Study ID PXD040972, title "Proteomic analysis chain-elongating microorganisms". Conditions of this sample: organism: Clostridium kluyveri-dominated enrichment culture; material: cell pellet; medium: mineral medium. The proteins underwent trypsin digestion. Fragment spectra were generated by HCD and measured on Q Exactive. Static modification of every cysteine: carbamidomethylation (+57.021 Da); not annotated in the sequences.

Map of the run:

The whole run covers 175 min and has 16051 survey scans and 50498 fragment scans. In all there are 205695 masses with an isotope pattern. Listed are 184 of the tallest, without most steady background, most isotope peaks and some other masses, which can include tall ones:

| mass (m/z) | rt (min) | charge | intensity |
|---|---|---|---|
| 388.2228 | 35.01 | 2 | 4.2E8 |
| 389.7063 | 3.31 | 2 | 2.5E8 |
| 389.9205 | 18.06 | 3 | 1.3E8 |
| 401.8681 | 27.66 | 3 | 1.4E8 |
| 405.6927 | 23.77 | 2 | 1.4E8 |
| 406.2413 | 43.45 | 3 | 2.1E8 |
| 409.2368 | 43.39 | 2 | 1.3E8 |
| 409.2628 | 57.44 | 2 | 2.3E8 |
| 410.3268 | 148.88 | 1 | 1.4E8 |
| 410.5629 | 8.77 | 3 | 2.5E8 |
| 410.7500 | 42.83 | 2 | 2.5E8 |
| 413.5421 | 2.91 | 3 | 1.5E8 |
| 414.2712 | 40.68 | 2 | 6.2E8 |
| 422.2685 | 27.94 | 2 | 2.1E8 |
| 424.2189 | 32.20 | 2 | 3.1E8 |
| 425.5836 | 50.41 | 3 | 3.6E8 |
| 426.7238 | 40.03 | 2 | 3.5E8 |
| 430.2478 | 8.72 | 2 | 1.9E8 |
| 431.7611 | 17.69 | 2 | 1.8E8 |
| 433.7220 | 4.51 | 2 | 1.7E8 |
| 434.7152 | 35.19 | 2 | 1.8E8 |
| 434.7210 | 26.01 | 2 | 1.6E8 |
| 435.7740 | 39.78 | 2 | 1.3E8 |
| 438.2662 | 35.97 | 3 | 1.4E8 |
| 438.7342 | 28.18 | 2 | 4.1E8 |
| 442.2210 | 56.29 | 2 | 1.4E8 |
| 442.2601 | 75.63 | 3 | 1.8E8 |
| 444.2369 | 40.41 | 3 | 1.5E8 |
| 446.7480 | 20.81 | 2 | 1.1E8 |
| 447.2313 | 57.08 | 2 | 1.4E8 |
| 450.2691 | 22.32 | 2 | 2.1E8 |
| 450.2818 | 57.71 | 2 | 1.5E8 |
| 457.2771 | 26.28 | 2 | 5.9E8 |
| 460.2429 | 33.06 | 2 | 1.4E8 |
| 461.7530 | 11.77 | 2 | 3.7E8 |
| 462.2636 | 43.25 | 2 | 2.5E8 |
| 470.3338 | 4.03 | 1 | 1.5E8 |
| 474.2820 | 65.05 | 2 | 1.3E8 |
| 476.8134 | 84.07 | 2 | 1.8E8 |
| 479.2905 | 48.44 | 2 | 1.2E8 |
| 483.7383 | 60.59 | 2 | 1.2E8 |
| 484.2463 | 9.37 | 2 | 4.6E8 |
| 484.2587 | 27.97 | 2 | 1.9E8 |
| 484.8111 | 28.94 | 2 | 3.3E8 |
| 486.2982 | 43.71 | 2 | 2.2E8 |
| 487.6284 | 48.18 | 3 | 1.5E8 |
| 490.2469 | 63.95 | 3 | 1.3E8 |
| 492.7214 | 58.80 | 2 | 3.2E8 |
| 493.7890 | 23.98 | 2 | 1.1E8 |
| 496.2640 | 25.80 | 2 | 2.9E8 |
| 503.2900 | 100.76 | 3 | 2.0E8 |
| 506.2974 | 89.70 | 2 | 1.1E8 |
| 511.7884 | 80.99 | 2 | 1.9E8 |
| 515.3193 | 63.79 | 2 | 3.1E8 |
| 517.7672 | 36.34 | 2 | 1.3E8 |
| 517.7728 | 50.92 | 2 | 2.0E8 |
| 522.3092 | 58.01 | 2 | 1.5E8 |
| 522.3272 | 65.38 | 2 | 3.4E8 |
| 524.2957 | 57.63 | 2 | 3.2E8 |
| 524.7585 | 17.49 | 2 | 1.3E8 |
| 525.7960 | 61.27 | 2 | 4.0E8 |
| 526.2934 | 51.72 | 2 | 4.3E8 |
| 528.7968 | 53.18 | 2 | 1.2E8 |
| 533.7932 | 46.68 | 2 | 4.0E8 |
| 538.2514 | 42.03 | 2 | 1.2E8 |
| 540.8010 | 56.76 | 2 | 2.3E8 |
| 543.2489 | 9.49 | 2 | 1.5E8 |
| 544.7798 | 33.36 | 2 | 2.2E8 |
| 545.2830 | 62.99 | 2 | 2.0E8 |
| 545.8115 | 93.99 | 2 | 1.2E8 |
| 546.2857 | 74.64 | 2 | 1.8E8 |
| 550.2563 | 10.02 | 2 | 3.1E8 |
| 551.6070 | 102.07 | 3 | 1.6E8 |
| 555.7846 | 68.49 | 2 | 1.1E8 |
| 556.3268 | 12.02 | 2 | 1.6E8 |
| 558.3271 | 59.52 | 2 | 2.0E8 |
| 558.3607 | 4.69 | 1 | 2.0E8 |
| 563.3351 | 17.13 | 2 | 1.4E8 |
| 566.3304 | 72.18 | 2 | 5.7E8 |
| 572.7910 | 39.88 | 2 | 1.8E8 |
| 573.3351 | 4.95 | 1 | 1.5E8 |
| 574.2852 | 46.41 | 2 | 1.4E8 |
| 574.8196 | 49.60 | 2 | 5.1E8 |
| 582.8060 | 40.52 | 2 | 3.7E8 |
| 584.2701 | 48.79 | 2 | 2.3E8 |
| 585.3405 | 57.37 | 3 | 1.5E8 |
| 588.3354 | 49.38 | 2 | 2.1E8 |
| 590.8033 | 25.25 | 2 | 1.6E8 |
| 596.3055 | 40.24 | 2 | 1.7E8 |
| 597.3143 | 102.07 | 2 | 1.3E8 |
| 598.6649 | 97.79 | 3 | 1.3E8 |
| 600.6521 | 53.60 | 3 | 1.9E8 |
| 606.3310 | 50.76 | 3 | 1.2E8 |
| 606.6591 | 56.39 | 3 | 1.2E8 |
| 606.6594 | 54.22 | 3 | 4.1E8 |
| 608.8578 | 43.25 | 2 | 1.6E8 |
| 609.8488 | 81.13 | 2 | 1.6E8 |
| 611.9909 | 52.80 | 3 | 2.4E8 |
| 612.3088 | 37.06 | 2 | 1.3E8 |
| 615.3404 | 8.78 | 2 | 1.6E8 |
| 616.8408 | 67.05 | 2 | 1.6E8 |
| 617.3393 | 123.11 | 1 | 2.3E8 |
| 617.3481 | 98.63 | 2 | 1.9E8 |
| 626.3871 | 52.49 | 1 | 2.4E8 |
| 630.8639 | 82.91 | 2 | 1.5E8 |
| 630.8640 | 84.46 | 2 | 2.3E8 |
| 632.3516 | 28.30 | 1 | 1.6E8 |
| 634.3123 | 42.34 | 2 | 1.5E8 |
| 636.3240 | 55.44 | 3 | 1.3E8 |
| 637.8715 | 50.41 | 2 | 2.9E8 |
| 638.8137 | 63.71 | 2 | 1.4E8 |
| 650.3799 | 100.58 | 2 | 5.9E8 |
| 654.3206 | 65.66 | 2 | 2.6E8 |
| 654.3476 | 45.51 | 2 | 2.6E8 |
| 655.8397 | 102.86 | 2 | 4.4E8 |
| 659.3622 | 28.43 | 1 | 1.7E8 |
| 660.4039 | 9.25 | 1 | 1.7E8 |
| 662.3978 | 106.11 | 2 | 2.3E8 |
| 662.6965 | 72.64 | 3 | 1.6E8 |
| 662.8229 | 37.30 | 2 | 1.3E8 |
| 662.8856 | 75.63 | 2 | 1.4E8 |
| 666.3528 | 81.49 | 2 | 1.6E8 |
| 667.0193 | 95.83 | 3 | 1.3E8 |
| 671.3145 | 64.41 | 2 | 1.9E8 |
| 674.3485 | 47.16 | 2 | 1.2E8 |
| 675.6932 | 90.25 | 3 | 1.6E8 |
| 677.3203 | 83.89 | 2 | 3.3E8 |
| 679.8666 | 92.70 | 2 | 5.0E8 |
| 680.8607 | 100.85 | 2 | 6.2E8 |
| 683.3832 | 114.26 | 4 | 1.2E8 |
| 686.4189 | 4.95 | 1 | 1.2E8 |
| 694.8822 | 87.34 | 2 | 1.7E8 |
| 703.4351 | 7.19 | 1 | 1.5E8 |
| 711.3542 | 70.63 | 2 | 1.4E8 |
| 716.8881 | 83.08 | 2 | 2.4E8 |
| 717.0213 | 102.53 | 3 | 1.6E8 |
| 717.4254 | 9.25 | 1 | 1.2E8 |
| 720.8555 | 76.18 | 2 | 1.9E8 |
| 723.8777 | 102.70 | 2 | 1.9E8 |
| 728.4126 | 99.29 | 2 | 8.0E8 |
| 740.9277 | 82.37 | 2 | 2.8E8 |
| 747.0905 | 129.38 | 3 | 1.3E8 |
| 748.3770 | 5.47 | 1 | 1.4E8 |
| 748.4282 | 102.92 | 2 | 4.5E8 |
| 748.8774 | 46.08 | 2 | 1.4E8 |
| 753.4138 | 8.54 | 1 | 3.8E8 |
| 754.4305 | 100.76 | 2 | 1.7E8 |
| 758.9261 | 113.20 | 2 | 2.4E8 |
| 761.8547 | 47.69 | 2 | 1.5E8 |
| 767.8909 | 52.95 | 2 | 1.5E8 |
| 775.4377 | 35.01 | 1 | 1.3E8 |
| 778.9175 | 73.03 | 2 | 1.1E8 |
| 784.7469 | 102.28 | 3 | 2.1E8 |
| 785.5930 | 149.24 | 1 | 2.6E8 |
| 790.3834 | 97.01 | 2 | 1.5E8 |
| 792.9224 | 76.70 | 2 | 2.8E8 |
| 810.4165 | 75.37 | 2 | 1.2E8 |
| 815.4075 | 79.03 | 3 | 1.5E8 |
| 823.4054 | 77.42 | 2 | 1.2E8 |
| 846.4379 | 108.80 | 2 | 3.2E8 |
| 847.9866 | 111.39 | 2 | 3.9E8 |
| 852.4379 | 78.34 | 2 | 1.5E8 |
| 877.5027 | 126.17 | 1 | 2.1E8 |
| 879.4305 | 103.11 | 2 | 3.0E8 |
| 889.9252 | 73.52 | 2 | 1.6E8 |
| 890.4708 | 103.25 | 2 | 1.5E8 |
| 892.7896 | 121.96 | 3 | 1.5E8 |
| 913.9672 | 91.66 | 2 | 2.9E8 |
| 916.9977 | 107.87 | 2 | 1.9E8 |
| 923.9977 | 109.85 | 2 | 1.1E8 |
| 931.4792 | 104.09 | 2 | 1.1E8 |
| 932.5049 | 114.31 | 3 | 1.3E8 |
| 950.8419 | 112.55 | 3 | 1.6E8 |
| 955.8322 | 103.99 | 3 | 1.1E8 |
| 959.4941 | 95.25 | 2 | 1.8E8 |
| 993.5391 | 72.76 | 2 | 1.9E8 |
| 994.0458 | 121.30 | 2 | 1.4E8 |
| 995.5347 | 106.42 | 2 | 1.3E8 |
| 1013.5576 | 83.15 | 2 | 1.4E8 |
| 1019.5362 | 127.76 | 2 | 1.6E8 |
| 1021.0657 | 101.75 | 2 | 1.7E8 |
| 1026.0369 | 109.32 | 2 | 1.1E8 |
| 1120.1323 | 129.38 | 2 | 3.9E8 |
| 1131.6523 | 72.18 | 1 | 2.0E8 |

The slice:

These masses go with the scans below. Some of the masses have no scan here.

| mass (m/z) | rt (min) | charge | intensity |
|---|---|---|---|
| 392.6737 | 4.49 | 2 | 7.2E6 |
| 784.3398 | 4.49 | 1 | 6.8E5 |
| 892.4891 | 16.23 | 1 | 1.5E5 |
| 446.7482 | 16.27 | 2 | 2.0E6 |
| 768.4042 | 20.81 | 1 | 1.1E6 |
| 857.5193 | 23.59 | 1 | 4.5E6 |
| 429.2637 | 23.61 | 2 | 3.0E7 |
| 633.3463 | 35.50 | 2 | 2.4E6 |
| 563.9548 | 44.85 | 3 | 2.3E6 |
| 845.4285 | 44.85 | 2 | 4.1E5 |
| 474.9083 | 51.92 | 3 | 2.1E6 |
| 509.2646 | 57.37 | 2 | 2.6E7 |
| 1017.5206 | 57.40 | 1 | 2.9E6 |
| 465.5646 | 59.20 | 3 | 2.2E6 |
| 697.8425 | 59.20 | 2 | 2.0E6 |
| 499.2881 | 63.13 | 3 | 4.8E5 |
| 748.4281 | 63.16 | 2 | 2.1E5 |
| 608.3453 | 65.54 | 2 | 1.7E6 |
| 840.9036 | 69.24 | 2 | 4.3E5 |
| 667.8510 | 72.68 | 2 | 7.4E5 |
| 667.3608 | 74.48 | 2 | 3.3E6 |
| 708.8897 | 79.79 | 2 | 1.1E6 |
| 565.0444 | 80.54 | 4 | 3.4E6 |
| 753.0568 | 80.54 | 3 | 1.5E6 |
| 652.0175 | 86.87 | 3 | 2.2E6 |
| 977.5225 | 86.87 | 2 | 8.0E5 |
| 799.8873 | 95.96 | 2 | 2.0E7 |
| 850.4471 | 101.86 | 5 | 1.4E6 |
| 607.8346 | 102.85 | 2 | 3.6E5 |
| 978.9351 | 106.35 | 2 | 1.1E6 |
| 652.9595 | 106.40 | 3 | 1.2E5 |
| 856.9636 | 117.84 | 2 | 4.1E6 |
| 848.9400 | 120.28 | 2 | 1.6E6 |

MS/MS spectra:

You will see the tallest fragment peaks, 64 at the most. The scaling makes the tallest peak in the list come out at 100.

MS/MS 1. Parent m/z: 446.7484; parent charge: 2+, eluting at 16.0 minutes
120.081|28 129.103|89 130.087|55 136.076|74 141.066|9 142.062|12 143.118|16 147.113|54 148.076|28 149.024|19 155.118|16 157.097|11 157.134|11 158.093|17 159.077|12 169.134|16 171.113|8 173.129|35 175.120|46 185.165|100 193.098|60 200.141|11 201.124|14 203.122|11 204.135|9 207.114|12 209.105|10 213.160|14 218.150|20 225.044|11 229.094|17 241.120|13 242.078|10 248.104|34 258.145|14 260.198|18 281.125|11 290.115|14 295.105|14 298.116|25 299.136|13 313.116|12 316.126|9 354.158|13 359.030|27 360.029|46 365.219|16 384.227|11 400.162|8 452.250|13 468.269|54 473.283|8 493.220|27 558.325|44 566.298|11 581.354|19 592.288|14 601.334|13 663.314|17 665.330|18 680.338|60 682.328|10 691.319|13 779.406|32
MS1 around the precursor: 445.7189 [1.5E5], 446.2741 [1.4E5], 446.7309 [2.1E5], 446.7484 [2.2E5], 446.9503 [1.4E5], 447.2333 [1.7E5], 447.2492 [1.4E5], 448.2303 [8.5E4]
Ion assignments: y1 +K 147.11, y2 +A 218.15, y3 +F 365.22, y4 +S 452.25, y5 +N 566.30, y6 +N 680.34, y7 +V 779.41, b2 +IV 213.16, y1-H2O 129.10, y1-NH3 130.09, y2-H2O 200.14, y2-NH3 201.12, y6-NH3 663.31, a2 185.17, int NNS-H2O 298.12, int NNS 316.13, imm. F 120.08
Peptide: IVNNSFAK, probability 99%

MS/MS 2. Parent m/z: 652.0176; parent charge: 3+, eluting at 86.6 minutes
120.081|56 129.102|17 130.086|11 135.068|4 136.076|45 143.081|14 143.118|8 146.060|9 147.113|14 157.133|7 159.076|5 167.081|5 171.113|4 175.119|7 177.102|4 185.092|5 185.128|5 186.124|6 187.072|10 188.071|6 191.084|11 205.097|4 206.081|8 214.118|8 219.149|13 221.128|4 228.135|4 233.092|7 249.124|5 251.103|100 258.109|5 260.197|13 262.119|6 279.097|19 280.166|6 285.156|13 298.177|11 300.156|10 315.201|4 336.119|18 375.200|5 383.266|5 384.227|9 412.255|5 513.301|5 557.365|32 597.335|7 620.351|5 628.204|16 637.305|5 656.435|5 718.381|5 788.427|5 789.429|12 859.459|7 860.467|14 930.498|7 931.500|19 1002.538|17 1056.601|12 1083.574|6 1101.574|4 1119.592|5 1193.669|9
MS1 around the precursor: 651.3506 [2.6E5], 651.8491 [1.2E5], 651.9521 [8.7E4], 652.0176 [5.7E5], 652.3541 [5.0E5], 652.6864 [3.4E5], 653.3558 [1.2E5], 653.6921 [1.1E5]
Ion assignments: y1 +K 147.11, y2 +I 260.20, y5 +PSI 557.37, y6 +V 656.44, y10 1056.60, y11 +H 1193.67, y11++ 597.34, b2 +DY 279.10, b3 +G 336.12, y1-H2O 129.10, y1-NH3 130.09, a2 251.10, int TVP-H2O 280.17, int GLN 285.16, int TVP 298.18, int GLNV 384.23, imm. Y 136.08
Peptide: DYGLNVVHGQNTVPSIIK, probability 90%

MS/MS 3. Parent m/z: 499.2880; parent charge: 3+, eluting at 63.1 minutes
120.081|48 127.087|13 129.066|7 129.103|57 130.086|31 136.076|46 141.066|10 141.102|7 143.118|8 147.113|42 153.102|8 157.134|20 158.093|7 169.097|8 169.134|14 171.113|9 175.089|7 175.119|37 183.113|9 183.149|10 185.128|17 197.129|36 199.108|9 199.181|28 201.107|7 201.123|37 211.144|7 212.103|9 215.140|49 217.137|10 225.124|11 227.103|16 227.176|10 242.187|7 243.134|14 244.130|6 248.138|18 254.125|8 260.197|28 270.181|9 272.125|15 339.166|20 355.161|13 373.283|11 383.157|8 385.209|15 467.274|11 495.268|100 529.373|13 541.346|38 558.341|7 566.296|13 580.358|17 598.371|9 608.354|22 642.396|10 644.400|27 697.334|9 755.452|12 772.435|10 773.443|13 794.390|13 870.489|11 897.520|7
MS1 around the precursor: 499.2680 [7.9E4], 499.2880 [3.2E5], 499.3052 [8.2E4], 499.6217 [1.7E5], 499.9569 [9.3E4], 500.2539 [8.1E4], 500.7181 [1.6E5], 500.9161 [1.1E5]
Ion assignments: y1 +K 147.11, y2 +I 260.20, y3 +I 373.28, y5 +GV 529.37, y6 +N[Deamidated] 644.40, y7 +E 773.44, y8 +P 870.49, b2 +EL 243.13, y1-H2O 129.10, y1-NH3 130.09, y2-H2O 242.19, b2-H2O 225.12, b3-H2O 339.17, b4-H2O 495.27, b4-H2O++ 248.14, b5-H2O 608.35, a2 215.14, int GVI 270.18, int N[Deamidated]GV 272.13, int N[Deamidated]GVI 385.21
Peptide: ELNRLPEN[Deamidated]GVIIK, probability 99%

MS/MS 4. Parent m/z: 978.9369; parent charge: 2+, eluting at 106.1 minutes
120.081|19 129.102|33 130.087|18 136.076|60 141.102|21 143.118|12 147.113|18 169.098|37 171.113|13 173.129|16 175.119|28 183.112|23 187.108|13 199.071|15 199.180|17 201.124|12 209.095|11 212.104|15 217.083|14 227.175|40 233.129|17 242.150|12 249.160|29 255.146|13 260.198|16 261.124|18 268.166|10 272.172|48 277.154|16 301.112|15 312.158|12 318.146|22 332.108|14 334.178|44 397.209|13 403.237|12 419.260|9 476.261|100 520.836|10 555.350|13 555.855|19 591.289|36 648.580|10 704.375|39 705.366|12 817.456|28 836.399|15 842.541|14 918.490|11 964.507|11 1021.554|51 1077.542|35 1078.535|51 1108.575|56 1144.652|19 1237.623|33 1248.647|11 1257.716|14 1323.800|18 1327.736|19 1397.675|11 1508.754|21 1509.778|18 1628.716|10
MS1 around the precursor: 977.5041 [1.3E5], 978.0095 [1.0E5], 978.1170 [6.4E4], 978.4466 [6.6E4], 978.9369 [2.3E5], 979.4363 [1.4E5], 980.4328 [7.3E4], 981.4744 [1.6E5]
Ion assignments: y1 +R 175.12, y2 +P 272.17, y4 +GF 476.26, y5 +D 591.29, y6 +L 704.38, y7 +L 817.46, y9 +GF 1021.55, y10 +S 1108.58, y11 +E 1237.62, y12 +C 1397.68, b2 +LS 201.12, y2-NH3 255.15, b2-H2O 183.11, b3-H2O 312.16, a2 173.13, int SED 332.11, imm. F 120.08
Peptide: LSEDDCESGFLLDGFPR, probability 99%

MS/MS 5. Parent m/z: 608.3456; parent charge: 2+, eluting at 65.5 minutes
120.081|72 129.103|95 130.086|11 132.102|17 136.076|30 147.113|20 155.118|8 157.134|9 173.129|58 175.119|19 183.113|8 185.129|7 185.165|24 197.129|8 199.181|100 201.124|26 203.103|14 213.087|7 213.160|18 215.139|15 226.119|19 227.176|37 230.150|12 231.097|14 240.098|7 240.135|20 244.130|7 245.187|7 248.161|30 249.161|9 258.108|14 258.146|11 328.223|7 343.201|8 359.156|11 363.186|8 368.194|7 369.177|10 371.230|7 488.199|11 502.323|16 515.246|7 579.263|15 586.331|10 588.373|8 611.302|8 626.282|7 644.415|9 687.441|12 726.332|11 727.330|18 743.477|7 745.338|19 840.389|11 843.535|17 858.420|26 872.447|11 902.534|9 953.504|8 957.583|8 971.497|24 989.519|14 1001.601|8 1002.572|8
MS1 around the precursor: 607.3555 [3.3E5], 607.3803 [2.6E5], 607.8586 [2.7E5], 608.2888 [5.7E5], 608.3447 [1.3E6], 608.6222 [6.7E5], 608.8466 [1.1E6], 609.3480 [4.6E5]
Ion assignments: y1 +I 132.10, y2 +L 245.19, y4 +KE 502.32, y8 989.52, b2 +IL 227.18, b3 +T 328.22, b8 971.50, b8-H2O 953.50, a2 199.18, int TEQ 359.16, int KEL 371.23, int TEQE 488.20, int EQEK 515.25
Peptide: ILTEQEKELI, probability 95%

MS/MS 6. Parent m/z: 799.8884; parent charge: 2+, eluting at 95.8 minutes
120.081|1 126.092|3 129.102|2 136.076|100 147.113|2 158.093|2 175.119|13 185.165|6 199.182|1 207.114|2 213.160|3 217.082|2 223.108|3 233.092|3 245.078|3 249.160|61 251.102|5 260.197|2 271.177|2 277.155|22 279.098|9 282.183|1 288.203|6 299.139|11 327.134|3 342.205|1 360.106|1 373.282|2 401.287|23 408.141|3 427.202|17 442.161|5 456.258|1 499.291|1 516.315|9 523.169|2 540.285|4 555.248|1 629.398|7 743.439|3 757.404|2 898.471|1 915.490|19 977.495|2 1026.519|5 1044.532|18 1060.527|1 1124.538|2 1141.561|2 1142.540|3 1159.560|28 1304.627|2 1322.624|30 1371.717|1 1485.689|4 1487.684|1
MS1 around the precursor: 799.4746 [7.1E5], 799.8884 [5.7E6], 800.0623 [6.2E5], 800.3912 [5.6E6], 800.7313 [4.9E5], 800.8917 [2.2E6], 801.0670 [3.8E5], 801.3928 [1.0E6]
Ion assignments: y1 +R 175.12, y2 +L 288.20, y3 +L 401.29, y4 +D 516.32, y5 +L 629.40, y6 +N 743.44, y8 +DG 915.49, y9 +E 1044.53, y10 +D 1159.56, y11 +Y 1322.62, y12 +Y 1485.69, b2 +IY 277.16, b4 +YD 555.25, y1-NH3 158.09, y2-NH3 271.18, y4-NH3 499.29, y8-NH3 898.47, y9-H2O 1026.52, y10-NH3 1142.54, a2 249.16, int DE-CO 217.08, int DE 245.08, int YD-CO 251.10, int YD 279.10, int YY-CO 299.14, int YY 327.13, int LDL 342.21, int DED 360.11, int YDE 408.14, int YYD 442.16, int YDED 523.17, imm. Y 136.08
Peptide: IYYDEDGNLDLLR, probability 99%

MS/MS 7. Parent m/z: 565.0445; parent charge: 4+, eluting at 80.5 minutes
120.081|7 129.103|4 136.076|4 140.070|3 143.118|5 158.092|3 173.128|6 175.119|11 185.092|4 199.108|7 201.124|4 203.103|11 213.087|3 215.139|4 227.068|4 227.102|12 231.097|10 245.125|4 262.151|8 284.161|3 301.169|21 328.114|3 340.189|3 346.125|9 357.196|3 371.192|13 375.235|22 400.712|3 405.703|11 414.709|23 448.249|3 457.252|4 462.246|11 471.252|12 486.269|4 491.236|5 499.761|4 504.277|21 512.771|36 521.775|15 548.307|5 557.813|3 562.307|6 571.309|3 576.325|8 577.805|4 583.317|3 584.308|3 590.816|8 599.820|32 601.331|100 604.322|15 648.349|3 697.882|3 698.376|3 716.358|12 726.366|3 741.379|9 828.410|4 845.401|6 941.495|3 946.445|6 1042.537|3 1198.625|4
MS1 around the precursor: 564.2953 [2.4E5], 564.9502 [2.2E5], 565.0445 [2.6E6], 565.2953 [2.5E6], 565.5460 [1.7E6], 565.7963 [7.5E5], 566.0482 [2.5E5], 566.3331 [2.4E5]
Ion assignments: y1 +R 175.12, y2 +S 262.15, y3 +I 375.24, y4 +E 504.28, y5 +P 601.33, y5++ 301.17, y6 +D 716.36, y7 +E 845.40, y8 +T 946.45, b4 491.24, b5 +I 604.32, b6 +H 741.38, b6++ 371.19, b7 +S 828.41, b7++ 414.71, b8 +L 941.50, b8++ 471.25, b9 +T 1042.54, b9++ 521.78, b10++ +V 571.31, b11 +G 1198.63, b11++ 599.82, y1-NH3 158.09, y2-NH3 245.13, y4-H2O 486.27, y5-H2O 583.32, y5-NH3 584.31, b7-H2O++ 405.70, b8-H2O++ 462.25, b9-H2O++ 512.77, b10-H2O++ 562.31, b11-H2O++ 590.82, b13-H2O++ 697.88, b13-NH3++ 698.38, a5 576.33, int SL-CO 173.13, int DP-CO 185.09, int PE-CO 199.11, int SL 201.12, int TE-CO 203.10, int DP 213.09, int LT 215.14, int PE 227.10, int TE 231.10, int TED-H2O 328.11, int PEI 340.19, int TED 346.13, imm. Y 136.08
Peptide: RGYNIHSLTVGITEDPEISR, probability 99%

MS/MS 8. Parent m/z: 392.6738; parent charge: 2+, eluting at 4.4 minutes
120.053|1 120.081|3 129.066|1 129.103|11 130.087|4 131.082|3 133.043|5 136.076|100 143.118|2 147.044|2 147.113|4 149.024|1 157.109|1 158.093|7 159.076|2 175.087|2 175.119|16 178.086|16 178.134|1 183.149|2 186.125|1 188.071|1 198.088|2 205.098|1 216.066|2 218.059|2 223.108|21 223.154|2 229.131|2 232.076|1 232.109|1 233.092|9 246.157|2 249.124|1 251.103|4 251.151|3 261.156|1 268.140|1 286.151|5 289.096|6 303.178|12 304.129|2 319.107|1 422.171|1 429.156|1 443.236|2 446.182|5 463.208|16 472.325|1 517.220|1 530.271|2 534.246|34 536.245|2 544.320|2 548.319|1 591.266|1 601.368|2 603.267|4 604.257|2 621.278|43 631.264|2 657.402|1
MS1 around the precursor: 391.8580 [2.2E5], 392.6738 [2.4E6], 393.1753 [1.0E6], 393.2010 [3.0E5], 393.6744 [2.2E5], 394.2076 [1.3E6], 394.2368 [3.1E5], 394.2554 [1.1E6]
Ion assignments: y1 +R 175.12, y2 +A 246.16, y3 +G 303.18, y4 +C 463.21, y4++ 232.11, y5 +A 534.25, y6 +S 621.28, b2 +YS 251.10, y1-H2O 157.11, y1-NH3 158.09, y2-NH3 229.13, y3-NH3 286.15, y4-NH3 446.18, y5-NH3 517.22, y6-H2O 603.27, y6-NH3 604.26, b2-H2O 233.09, b3-H2O 304.13, a2 223.11, int GA 129.07, int SA-CO 131.08, int SA 159.08, int CG 218.06, int AC 232.08, int ACG 289.10, int SAC 319.11, imm. C(cam) 133.04, imm. Y 136.08
Peptide: YSACGAR, probability 99%

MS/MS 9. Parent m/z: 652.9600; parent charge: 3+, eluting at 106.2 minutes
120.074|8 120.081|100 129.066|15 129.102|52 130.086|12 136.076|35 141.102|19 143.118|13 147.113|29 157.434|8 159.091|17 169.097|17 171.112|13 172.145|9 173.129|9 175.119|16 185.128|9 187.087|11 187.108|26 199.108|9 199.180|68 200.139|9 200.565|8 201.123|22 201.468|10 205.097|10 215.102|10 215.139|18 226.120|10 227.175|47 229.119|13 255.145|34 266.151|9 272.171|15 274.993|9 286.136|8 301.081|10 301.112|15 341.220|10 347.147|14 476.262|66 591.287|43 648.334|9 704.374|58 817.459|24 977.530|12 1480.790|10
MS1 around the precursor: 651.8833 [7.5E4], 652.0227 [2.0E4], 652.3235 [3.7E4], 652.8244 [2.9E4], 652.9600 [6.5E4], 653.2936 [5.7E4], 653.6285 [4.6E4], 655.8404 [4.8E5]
Same neutral mass as scan 4, at another charge and at about the same time. The peaks in common include that scan's b2, y1, y2, y4, y5, y6 and y7.
Ion assignments: y1 +R 175.12, y2 +P 272.17, y4 +GF 476.26, y5 +D 591.29, y6 +L 704.37, y7 +L 817.46, b2 +LS 201.12, y2-NH3 255.15, a2 173.13, imm. F 120.08
Peptide: LSEDDCESGFLLDGFPR, probability 90%

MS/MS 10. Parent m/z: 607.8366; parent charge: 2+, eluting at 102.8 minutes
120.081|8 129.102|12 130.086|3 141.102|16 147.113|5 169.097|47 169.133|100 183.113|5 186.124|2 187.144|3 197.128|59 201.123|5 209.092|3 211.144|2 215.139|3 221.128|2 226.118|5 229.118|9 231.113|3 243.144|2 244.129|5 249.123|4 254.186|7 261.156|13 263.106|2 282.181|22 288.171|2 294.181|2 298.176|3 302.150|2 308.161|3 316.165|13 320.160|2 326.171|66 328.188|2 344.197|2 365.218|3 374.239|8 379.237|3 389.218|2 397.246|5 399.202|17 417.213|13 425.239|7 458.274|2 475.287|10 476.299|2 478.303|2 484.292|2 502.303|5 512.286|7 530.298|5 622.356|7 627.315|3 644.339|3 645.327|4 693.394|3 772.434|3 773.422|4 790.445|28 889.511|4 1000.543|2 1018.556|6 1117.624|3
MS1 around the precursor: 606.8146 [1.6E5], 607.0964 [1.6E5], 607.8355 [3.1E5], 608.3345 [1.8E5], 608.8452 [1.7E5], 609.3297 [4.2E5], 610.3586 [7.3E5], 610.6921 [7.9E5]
Ion assignments: y1 +K 147.11, y2 +N 261.16, y3 +L 374.24, y4 +T 475.29, y5 +F 622.36, y6 +A 693.39, y7 +P 790.45, y8 +V 889.51, y9 +E 1018.56, y10 +V 1117.62, b2 +PV 197.13, b3 +E 326.17, b4 +V 425.24, y1-H2O 129.10, y1-NH3 130.09, y2-H2O 243.14, y2-NH3 244.13, y7-H2O 772.43, y7-NH3 773.42, y9-H2O 1000.54, b3-H2O 308.16, a2 169.13, a3 298.18, a4 397.25, int PA-CO 141.10, int PA 169.10, int TL-CO 187.14, int VE-CO 201.12, int TL 215.14, int FT-CO 221.13, int VE 229.12, int FT-H2O 231.11, int FT 249.12, int AFT-H2O 302.15, int PAF 316.17, int AFT 320.16, int VEV 328.19, int PAFT 417.21, int PAFTL 530.30, int PAFTLN 644.34, imm. F 120.08
Peptide: PVEVPAFTLNK, probability 90%

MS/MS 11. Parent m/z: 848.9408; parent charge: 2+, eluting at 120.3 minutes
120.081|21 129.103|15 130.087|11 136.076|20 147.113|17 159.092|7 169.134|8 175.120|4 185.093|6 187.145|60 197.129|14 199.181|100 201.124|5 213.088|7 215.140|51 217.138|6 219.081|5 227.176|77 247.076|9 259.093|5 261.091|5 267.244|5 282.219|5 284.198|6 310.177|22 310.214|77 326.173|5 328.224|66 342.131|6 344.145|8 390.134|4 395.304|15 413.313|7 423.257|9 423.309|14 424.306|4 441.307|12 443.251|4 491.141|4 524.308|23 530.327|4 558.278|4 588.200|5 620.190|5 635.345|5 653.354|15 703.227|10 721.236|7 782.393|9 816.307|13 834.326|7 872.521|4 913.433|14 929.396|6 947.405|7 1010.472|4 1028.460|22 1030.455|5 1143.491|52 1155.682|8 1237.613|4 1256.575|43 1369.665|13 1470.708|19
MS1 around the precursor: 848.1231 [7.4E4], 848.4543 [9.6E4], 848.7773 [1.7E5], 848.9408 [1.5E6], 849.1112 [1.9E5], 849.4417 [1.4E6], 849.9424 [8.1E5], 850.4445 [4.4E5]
Ion assignments: y1 +K 147.11, y2 +Y 310.18, y3 +L 423.26, y4 +T 524.31, y5 +E 653.35, y6 +E 782.39, y7 +M 913.43, y8 +D 1028.46, y9 +D 1143.49, y10 +L 1256.58, y11 +L 1369.67, y12 +T 1470.71, b2 +IL 227.18, b3 +T 328.22, b4 +L 441.31, y1-H2O 129.10, y1-NH3 130.09, y5-H2O 635.35, b3-H2O 310.21, a2 199.18, a4 413.31, int LT-CO 187.15, int LT-H2O 197.13, int LT 215.14, int DM-CO 219.08, int DM 247.08, int EE 259.09, int ME 261.09, int LDD 344.15, int MEE 390.13, int TLLD 443.25, imm. Y 136.08
Peptide: ILTLLDDMEETLYK, probability 99%

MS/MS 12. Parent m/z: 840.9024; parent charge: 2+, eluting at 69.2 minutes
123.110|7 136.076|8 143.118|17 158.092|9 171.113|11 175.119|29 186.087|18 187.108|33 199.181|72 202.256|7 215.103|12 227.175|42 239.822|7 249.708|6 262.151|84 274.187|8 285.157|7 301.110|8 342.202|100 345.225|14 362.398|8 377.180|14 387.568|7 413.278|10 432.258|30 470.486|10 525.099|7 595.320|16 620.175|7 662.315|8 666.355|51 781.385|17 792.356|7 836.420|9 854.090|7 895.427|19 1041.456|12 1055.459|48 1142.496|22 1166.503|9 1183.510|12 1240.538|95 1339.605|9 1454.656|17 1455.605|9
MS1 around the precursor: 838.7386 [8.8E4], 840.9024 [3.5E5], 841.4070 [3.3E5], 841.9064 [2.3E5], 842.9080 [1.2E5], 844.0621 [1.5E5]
Ion assignments: y1 +R 175.12, y2 +V 274.19, y3 +A 345.23, y4 +S 432.26, y5 +Y 595.32, y6 +A 666.36, y7 +D 781.39, y8 +N 895.43, y9 +C 1055.46, y10 +Q 1183.51, y11 +G 1240.54, y12 +V 1339.61, b2 +LL 227.18, b3 +D 342.20, y1-NH3 158.09, a2 199.18, int AV-CO 143.12, int AV 171.11, int GQ 186.09, int DV-CO 187.11, int DV 215.10, int VGQ 285.16, imm. Y 136.08
Peptide: LLDVGQCNDAYSAVR, probability 99%

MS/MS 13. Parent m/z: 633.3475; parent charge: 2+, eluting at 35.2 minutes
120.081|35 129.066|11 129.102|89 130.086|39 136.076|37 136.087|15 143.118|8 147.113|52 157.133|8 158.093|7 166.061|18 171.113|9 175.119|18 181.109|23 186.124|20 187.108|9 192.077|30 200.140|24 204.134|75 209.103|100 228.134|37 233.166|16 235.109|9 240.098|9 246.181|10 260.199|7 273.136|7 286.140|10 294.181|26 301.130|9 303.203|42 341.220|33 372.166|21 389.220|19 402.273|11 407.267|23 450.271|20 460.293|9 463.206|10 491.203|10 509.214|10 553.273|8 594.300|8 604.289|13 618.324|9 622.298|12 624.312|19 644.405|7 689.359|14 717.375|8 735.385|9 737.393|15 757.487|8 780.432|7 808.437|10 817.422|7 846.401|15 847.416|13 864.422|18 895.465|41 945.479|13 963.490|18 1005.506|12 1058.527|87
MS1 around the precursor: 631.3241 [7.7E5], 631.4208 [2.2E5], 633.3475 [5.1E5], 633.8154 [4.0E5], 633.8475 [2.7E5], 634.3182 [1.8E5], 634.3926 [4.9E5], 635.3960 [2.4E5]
Ion assignments: y1 +K 147.11, y2 +G 204.13, y3 +V 303.20, y4 +V 402.27, y6 +IE 644.41, y7 +L 757.49, b4 509.21, b5 +L 622.30, b6 +I 735.39, b7 +E 864.42, b8 +V 963.49, y1-H2O 129.10, y1-NH3 130.09, y2-H2O 186.12, y2-NH3 187.11, b2-H2O 240.10, b4-H2O 491.20, b5-H2O 604.29, b6-H2O 717.38, b7-H2O 846.40, b8-H2O 945.48, a5 594.30
Peptide: EQNHLIEVVGK, probability 75%

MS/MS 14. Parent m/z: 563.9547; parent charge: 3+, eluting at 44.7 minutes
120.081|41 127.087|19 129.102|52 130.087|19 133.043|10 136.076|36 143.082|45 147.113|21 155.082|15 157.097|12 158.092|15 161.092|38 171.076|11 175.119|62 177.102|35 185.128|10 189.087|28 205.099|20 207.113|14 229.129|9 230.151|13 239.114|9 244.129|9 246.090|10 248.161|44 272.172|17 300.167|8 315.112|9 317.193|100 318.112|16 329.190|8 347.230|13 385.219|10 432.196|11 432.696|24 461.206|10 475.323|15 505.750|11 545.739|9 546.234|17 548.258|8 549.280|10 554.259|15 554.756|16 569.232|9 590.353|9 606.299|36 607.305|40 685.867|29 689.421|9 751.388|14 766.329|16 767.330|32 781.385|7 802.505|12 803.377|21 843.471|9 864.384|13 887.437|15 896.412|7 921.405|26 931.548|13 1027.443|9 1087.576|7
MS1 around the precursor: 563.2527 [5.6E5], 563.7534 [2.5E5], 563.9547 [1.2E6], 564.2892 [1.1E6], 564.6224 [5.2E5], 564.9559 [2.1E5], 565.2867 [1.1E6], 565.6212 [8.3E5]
Ion assignments: y1 +K 147.11, y2 +T 248.16, y3 +V 347.23, y4 +K 475.32, y5 +D 590.35, y6 +V 689.42, y7 +L 802.51, y8 +E 931.55, y13++ 685.87, y14++ +M 751.39, b2 +ST 189.09, y1-H2O 129.10, y1-NH3 130.09, y2-H2O 230.15, b2-H2O 171.08, a2 161.09
Peptide: STMGSASHELVDKVTK, probability 99%

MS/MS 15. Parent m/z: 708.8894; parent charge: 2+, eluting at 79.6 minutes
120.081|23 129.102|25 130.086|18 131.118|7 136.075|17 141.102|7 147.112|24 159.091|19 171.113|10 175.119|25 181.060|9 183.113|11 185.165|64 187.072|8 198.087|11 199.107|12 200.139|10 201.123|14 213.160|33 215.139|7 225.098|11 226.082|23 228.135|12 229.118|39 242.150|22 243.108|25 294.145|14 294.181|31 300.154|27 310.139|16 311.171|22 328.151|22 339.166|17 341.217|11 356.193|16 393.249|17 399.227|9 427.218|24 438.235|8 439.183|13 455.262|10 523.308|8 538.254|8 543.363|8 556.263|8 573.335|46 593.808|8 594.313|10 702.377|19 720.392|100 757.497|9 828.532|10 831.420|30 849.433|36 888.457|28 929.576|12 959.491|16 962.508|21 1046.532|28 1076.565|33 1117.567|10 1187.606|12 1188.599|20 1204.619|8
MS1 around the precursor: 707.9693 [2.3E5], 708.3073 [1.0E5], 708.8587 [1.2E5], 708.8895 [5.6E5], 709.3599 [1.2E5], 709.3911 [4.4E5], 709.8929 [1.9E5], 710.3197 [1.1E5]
Ion assignments: y1 +K 147.11, y2 +F 294.18, y3 +V 393.25, y6 +PTE 720.39, y7 +E 849.43, y8 +I 962.51, y9 +N 1076.57, y10 +Q 1204.62, b2 +VL 213.16, b3 +Q 341.22, b4 +N 455.26, y1-H2O 129.10, y1-NH3 130.09, y6-H2O 702.38, y7-H2O 831.42, y10-H2O++ 593.81, b4-NH3 438.24, a2 185.17, int PT-CO 171.11, int PT 199.11, int NI-CO 200.14, int EV-CO 201.12, int NI 228.14, int EV 229.12, int LQ 242.15, int QN 243.11, int EPT-H2O 310.14, int EPT 328.15, int LQN 356.19, int PTEV 427.22, imm. F 120.08, y10-H2O++ 13C 594.31
Peptide: VLQNIEPTEVFK, probability 99%

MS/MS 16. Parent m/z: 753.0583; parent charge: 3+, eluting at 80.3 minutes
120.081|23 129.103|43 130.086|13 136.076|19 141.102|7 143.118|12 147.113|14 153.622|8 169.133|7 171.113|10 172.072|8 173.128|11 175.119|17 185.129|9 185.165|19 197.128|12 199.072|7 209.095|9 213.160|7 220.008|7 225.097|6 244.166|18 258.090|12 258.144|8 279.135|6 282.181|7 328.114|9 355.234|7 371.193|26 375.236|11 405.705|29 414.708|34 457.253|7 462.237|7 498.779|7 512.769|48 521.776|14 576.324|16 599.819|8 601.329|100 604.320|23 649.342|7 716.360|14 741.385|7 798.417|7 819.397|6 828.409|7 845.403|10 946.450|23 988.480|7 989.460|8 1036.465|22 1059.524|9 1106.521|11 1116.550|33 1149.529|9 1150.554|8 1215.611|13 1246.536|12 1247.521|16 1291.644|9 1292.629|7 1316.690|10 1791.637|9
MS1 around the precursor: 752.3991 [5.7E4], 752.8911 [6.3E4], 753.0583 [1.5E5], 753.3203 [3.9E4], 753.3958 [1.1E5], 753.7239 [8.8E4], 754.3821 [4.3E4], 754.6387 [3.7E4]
The same neutral mass as scan 7, at another charge and at about the same time. Shared peaks include that scan's b9++, b11++, y1, y3, y5, y6, y7 and y8.
Ion assignments: y1 +R 175.12, y3 +IS 375.24, y5 +PE 601.33, y6 +D 716.36, y7 +E 845.40, y8 +T 946.45, y9 +I 1059.52, y10 +G 1116.55, y11 +V 1215.61, y12 +T 1316.69, b5 604.32, b6 +H 741.39, b6++ 371.19, b7 +S 828.41, b7++ 414.71, b9++ +LT 521.78, b11++ +VG 599.82, b7-H2O++ 405.71, b8-H2O++ 462.24, b9-H2O++ 512.77, a5 576.32, int GI-CO 143.12, int GI 171.11, int HS 225.10, int TVG 258.14, imm. Y 136.08
Peptide: RGYNIHSLTVGITEDPEISR, probability 99%

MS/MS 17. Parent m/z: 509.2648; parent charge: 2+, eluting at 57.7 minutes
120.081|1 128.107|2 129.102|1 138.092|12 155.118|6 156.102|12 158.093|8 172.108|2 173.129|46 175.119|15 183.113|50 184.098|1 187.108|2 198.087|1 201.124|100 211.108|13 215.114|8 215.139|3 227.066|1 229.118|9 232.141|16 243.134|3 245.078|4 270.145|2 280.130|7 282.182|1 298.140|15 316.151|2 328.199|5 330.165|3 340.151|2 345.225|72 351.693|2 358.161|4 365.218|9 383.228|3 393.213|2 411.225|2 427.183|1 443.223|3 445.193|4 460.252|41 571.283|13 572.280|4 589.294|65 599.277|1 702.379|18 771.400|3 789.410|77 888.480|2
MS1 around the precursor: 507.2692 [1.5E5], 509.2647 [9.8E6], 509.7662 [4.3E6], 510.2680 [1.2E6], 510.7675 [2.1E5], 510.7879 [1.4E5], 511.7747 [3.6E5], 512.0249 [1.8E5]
Ion assignments: y1 +R 175.12, y2 +G 232.14, y3 +L 345.23, y4 +D 460.25, y5 +E 589.29, y6 +L 702.38, y6++ 351.69, y7 +S 789.41, y8 +V 888.48, b2 +EV 229.12, b3 +S 316.15, y1-NH3 158.09, y2-NH3 215.11, y3-NH3 328.20, y4-NH3 443.22, y5-H2O 571.28, y7-H2O 771.40, b2-H2O 211.11, b3-H2O 298.14, b4-H2O 411.23, a2 201.12, int VS 187.11, int LE-CO 215.14, int ED-H2O 227.07, int LE 243.13, int ED 245.08, int SLE 330.17, int LED-H2O 340.15, int LED 358.16, int SLED 445.19
Peptide: EVSLEDLGR, probability 99%

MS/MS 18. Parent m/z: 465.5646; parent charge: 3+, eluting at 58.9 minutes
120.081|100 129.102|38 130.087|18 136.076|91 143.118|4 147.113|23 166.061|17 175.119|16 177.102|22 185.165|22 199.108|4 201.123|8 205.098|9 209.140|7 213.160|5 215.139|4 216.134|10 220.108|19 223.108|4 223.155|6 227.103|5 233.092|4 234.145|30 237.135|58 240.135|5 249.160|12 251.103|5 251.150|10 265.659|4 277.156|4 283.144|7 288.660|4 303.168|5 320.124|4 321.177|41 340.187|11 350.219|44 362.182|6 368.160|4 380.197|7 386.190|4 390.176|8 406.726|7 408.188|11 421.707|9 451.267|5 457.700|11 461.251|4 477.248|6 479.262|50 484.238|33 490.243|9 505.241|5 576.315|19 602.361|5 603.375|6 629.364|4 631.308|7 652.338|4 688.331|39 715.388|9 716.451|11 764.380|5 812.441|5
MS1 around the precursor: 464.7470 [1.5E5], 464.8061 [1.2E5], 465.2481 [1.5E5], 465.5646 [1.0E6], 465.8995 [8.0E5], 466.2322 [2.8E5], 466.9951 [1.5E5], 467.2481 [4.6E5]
Ion assignments: y1 +K 147.11, y2 +S 234.15, y3 +S 321.18, y4 +Y 484.24, y5 +F 631.31, y6 +G 688.33, b2 +VH 237.14, b3 +I 350.22, b4 +E 479.26, b4++ 240.14, b5 +P 576.32, b5++ 288.66, b7 +MG 764.38, y1-H2O 129.10, y1-NH3 130.09, y2-H2O 216.13, y3-H2O 303.17, b4-H2O 461.25, a2 209.14, a4 451.27, int GF-CO 177.10, int EP-CO 199.11, int GF 205.10, int YS-CO 223.11, int HI-CO 223.16, int EP 227.10, int YS-H2O 233.09, int YS 251.10, int HI 251.15, int IEP 340.19, int GFY 368.16, int HIEP 477.25, imm. F 120.08, imm. Y 136.08
Peptide: VHIEPMGFYSSK, probability 99%

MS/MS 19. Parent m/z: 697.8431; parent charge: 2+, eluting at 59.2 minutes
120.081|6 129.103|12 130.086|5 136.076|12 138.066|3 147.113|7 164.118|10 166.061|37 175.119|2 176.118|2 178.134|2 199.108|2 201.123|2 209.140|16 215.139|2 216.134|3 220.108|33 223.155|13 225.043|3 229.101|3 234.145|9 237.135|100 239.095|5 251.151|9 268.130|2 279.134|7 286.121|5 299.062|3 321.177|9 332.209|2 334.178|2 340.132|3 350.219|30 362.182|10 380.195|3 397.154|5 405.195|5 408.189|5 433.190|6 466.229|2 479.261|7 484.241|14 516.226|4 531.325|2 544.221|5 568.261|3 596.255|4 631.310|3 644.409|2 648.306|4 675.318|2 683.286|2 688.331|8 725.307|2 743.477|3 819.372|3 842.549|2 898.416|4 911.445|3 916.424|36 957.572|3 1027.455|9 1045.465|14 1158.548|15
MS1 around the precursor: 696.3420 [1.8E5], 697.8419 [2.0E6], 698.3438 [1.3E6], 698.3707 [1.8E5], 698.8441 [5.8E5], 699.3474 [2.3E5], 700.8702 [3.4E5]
Same neutral mass as scan 18, in a different charge state and at about the same time. Shared peaks include scan 18's b3, b4, y1, y2, y3, y4, y5 and y6.
Ion assignments: y1 +K 147.11, y2 +S 234.15, y3 +S 321.18, y4 +Y 484.24, y5 +F 631.31, y6 +G 688.33, y7 +M 819.37, y8 +P 916.42, y9 +E 1045.47, y10 +I 1158.55, y11++ +H 648.31, b2 +VH 237.14, b3 +I 350.22, b4 +E 479.26, b8 911.45, y1-H2O 129.10, y1-NH3 130.09, y2-H2O 216.13, y4-H2O 466.23, y8-H2O 898.42, y9-H2O 1027.46, b3-H2O 332.21, a2 209.14, int HI-CO 223.16, int PM 229.10, int HI 251.15, int PMG 286.12, int HIE-H2O 362.18, int HIE 380.20, int PMGF 433.19, int PMGFY 596.26, int PMGFYS 683.29, imm. F 120.08, imm. Y 136.08
Peptide: VHIEPMGFYSSK, probability 99%

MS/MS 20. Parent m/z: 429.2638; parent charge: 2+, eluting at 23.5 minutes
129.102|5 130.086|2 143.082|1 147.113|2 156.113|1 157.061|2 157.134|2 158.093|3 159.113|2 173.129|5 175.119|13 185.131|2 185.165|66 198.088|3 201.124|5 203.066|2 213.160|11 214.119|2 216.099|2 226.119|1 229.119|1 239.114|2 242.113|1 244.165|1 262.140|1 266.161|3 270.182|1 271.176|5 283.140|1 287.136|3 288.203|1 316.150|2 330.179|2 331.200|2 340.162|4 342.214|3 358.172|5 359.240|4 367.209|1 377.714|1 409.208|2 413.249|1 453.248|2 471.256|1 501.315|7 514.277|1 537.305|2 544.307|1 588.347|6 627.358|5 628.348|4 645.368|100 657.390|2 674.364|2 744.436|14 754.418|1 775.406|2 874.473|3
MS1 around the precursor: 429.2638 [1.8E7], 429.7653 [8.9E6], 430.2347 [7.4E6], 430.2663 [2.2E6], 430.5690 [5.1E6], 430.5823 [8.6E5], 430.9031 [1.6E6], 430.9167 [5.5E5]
Ion assignments: y1 +R 175.12, y2 +I 288.20, y3 +A 359.24, y5 +AA 501.32, y6 +S 588.35, y7 +G 645.37, y8 +V 744.44, b2 +LV 213.16, b3 +G 270.18, y1-NH3 158.09, y2-NH3 271.18, y3-NH3 342.21, y4-NH3 413.25, y7-H2O 627.36, y7-NH3 628.35, a2 185.17, int AA 143.08, int GSA-H2O 198.09, int AAA 214.12, int GSA 216.10, int GSAA 287.14
Peptide: LVGSAAAIR, probability 99%
Looks chimeric with: VSDIVTHKFDK (3+, m/z 430.23): y1 147.11, y2 262.14, y3 409.21, y4 537.31, y5 674.36, y6 775.41, y7 874.47

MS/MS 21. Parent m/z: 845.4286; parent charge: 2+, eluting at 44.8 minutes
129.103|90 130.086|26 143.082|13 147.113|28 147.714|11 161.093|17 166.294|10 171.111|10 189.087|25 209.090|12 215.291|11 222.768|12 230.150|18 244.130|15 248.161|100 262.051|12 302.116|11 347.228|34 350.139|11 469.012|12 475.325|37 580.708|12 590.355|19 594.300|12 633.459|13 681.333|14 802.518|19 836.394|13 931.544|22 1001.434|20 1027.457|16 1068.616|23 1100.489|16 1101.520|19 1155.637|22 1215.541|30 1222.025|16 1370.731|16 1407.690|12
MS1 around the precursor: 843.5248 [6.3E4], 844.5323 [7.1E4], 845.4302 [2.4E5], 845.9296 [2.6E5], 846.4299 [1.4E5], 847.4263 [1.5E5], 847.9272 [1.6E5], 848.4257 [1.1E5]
Same neutral mass as scan 14, at another charge and at about the same time. Recurring here: that scan's b2, y1, y2, y3, y4, y5 and y8.
Ion assignments: y1 +K 147.11, y2 +T 248.16, y3 +V 347.23, y4 +K 475.33, y5 +D 590.36, y8 +ELV 931.54, y9 +H 1068.62, y10 +S 1155.64, y13 +GSA 1370.73, b2 +ST 189.09, b10 1001.43, b12 +VD 1215.54, y1-H2O 129.10, y1-NH3 130.09, y2-H2O 230.15, b3-H2O 302.12, a2 161.09, int DK 244.13
Peptide: STMGSASHELVDKVTK, probability 99%

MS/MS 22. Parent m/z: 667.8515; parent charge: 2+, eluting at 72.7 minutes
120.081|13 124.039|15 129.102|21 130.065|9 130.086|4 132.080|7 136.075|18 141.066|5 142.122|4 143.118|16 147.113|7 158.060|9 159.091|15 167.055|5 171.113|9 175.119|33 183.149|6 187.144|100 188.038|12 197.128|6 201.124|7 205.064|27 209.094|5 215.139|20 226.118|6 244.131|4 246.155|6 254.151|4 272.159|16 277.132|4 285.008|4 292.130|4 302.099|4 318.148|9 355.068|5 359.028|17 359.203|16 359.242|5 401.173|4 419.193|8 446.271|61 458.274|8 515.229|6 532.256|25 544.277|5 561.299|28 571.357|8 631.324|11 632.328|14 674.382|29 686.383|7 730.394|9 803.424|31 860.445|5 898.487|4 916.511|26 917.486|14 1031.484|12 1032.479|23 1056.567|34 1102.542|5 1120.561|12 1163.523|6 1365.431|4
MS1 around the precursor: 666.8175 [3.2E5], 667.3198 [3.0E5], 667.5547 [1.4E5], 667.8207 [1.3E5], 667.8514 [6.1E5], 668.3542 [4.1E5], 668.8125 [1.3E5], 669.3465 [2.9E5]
Ion assignments: y1 +R 175.12, y2 +A 246.16, y3 +I 359.24, y4 +S 446.27, y5 +N[Deamidated] 561.30, y6 +L 674.38, y7 +E 803.42, y8 +I 916.51, y10 +GM[Oxidation] 1120.56, b2 +TI 215.14, b3 +G 272.16, b4 +M[Oxidation] 419.19, y5-NH3 544.28, y10-CH4SO 1056.57, b2-H2O 197.13, b3-H2O 254.15, a2 187.14, int IG-CO 143.12, int IG 171.11, int SI 201.12, int GM[Oxidation] 205.06, int IGM[Oxidation] 318.15
Peptide: TIGM[Oxidation]IELN[Deamidated]SIAR, probability 99%

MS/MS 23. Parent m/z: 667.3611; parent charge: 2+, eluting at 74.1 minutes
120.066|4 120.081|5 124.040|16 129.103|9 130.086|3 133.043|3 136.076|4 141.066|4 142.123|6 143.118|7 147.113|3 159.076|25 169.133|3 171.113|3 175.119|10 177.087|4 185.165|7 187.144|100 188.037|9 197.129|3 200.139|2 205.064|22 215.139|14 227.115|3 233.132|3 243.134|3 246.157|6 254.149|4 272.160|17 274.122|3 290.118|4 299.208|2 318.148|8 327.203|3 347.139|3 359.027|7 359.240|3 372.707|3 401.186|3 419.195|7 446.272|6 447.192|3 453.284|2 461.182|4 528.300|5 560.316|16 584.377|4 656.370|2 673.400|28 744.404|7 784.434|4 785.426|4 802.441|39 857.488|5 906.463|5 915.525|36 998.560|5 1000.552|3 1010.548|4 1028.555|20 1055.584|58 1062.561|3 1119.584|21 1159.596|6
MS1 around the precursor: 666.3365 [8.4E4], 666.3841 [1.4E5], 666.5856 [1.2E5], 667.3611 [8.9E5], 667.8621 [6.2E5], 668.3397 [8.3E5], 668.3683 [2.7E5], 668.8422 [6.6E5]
Relative to scan 22, the neutral mass is about 0.98 Da lighter. Shared peaks include scan 22's b2, b3, b4, y1, y2, y3 and y4. Shifted by that mass: that scan's y5 to 560.32, y6 to 673.40, y7 to 802.44, y8 to 915.53, y10 to 1119.58.
Ion assignments: y1 +R 175.12, y2 +A 246.16, y3 +I 359.24, y4 +S 446.27, y5 +N 560.32, y6 +L 673.40, y7 +E 802.44, y8 +I 915.53, y9 +M[Oxidation] 1062.56, y10 +G 1119.58, b2 +TI 215.14, b3 +G 272.16, b4 +M[Oxidation] 419.20, b11 1159.60, y6-NH3 656.37, y7-H2O 784.43, y9-CH4SO 998.56, y10-CH4SO 1055.58, b2-H2O 197.13, b3-H2O 254.15, b4-H2O 401.19, a2 187.14, int IG-CO 143.12, int IG 171.11, int GM[Oxidation] 205.06, int IE 243.13, int IGM[Oxidation] 318.15, int GM[Oxidation]IE 447.19
Peptide: TIGM[Oxidation]IELNSIAR, probability 99%

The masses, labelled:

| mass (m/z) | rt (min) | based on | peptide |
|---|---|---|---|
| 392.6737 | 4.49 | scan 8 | YSACGAR |
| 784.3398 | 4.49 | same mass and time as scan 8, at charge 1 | YSACGAR |
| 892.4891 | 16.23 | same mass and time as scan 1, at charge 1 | IVNNSFAK |
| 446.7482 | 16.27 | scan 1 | IVNNSFAK |
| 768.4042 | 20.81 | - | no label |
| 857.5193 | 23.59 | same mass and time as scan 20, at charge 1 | LVGSAAAIR |
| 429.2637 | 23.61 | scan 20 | LVGSAAAIR |
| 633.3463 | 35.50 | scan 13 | EQNHLIEVVGK (uncertain) |
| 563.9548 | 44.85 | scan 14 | STMGSASHELVDKVTK |
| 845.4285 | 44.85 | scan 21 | STMGSASHELVDKVTK |
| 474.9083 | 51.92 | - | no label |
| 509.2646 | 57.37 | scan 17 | EVSLEDLGR |
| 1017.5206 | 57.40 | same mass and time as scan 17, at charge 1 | EVSLEDLGR |
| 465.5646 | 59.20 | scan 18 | VHIEPMGFYSSK |
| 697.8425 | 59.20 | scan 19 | VHIEPMGFYSSK |
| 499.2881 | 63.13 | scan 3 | ELNRLPEN[Deamidated]GVIIK |
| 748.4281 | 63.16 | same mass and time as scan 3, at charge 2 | ELNRLPEN[Deamidated]GVIIK |
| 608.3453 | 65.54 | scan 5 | ILTEQEKELI |
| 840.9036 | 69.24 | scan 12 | LLDVGQCNDAYSAVR |
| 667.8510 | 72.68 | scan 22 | TIGM[Oxidation]IELN[Deamidated]SIAR |
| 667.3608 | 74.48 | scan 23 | TIGM[Oxidation]IELNSIAR |
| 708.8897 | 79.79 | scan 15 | VLQNIEPTEVFK |
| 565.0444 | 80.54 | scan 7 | RGYNIHSLTVGITEDPEISR |
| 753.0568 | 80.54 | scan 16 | RGYNIHSLTVGITEDPEISR |
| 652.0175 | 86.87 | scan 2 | DYGLNVVHGQNTVPSIIK |
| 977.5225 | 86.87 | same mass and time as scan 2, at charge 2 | DYGLNVVHGQNTVPSIIK |
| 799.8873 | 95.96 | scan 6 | IYYDEDGNLDLLR |
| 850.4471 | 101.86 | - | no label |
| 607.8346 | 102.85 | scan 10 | PVEVPAFTLNK |
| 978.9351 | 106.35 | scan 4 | LSEDDCESGFLLDGFPR |
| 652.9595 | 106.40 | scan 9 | LSEDDCESGFLLDGFPR |
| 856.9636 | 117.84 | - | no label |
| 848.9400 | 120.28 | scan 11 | ILTLLDDMEETLYK |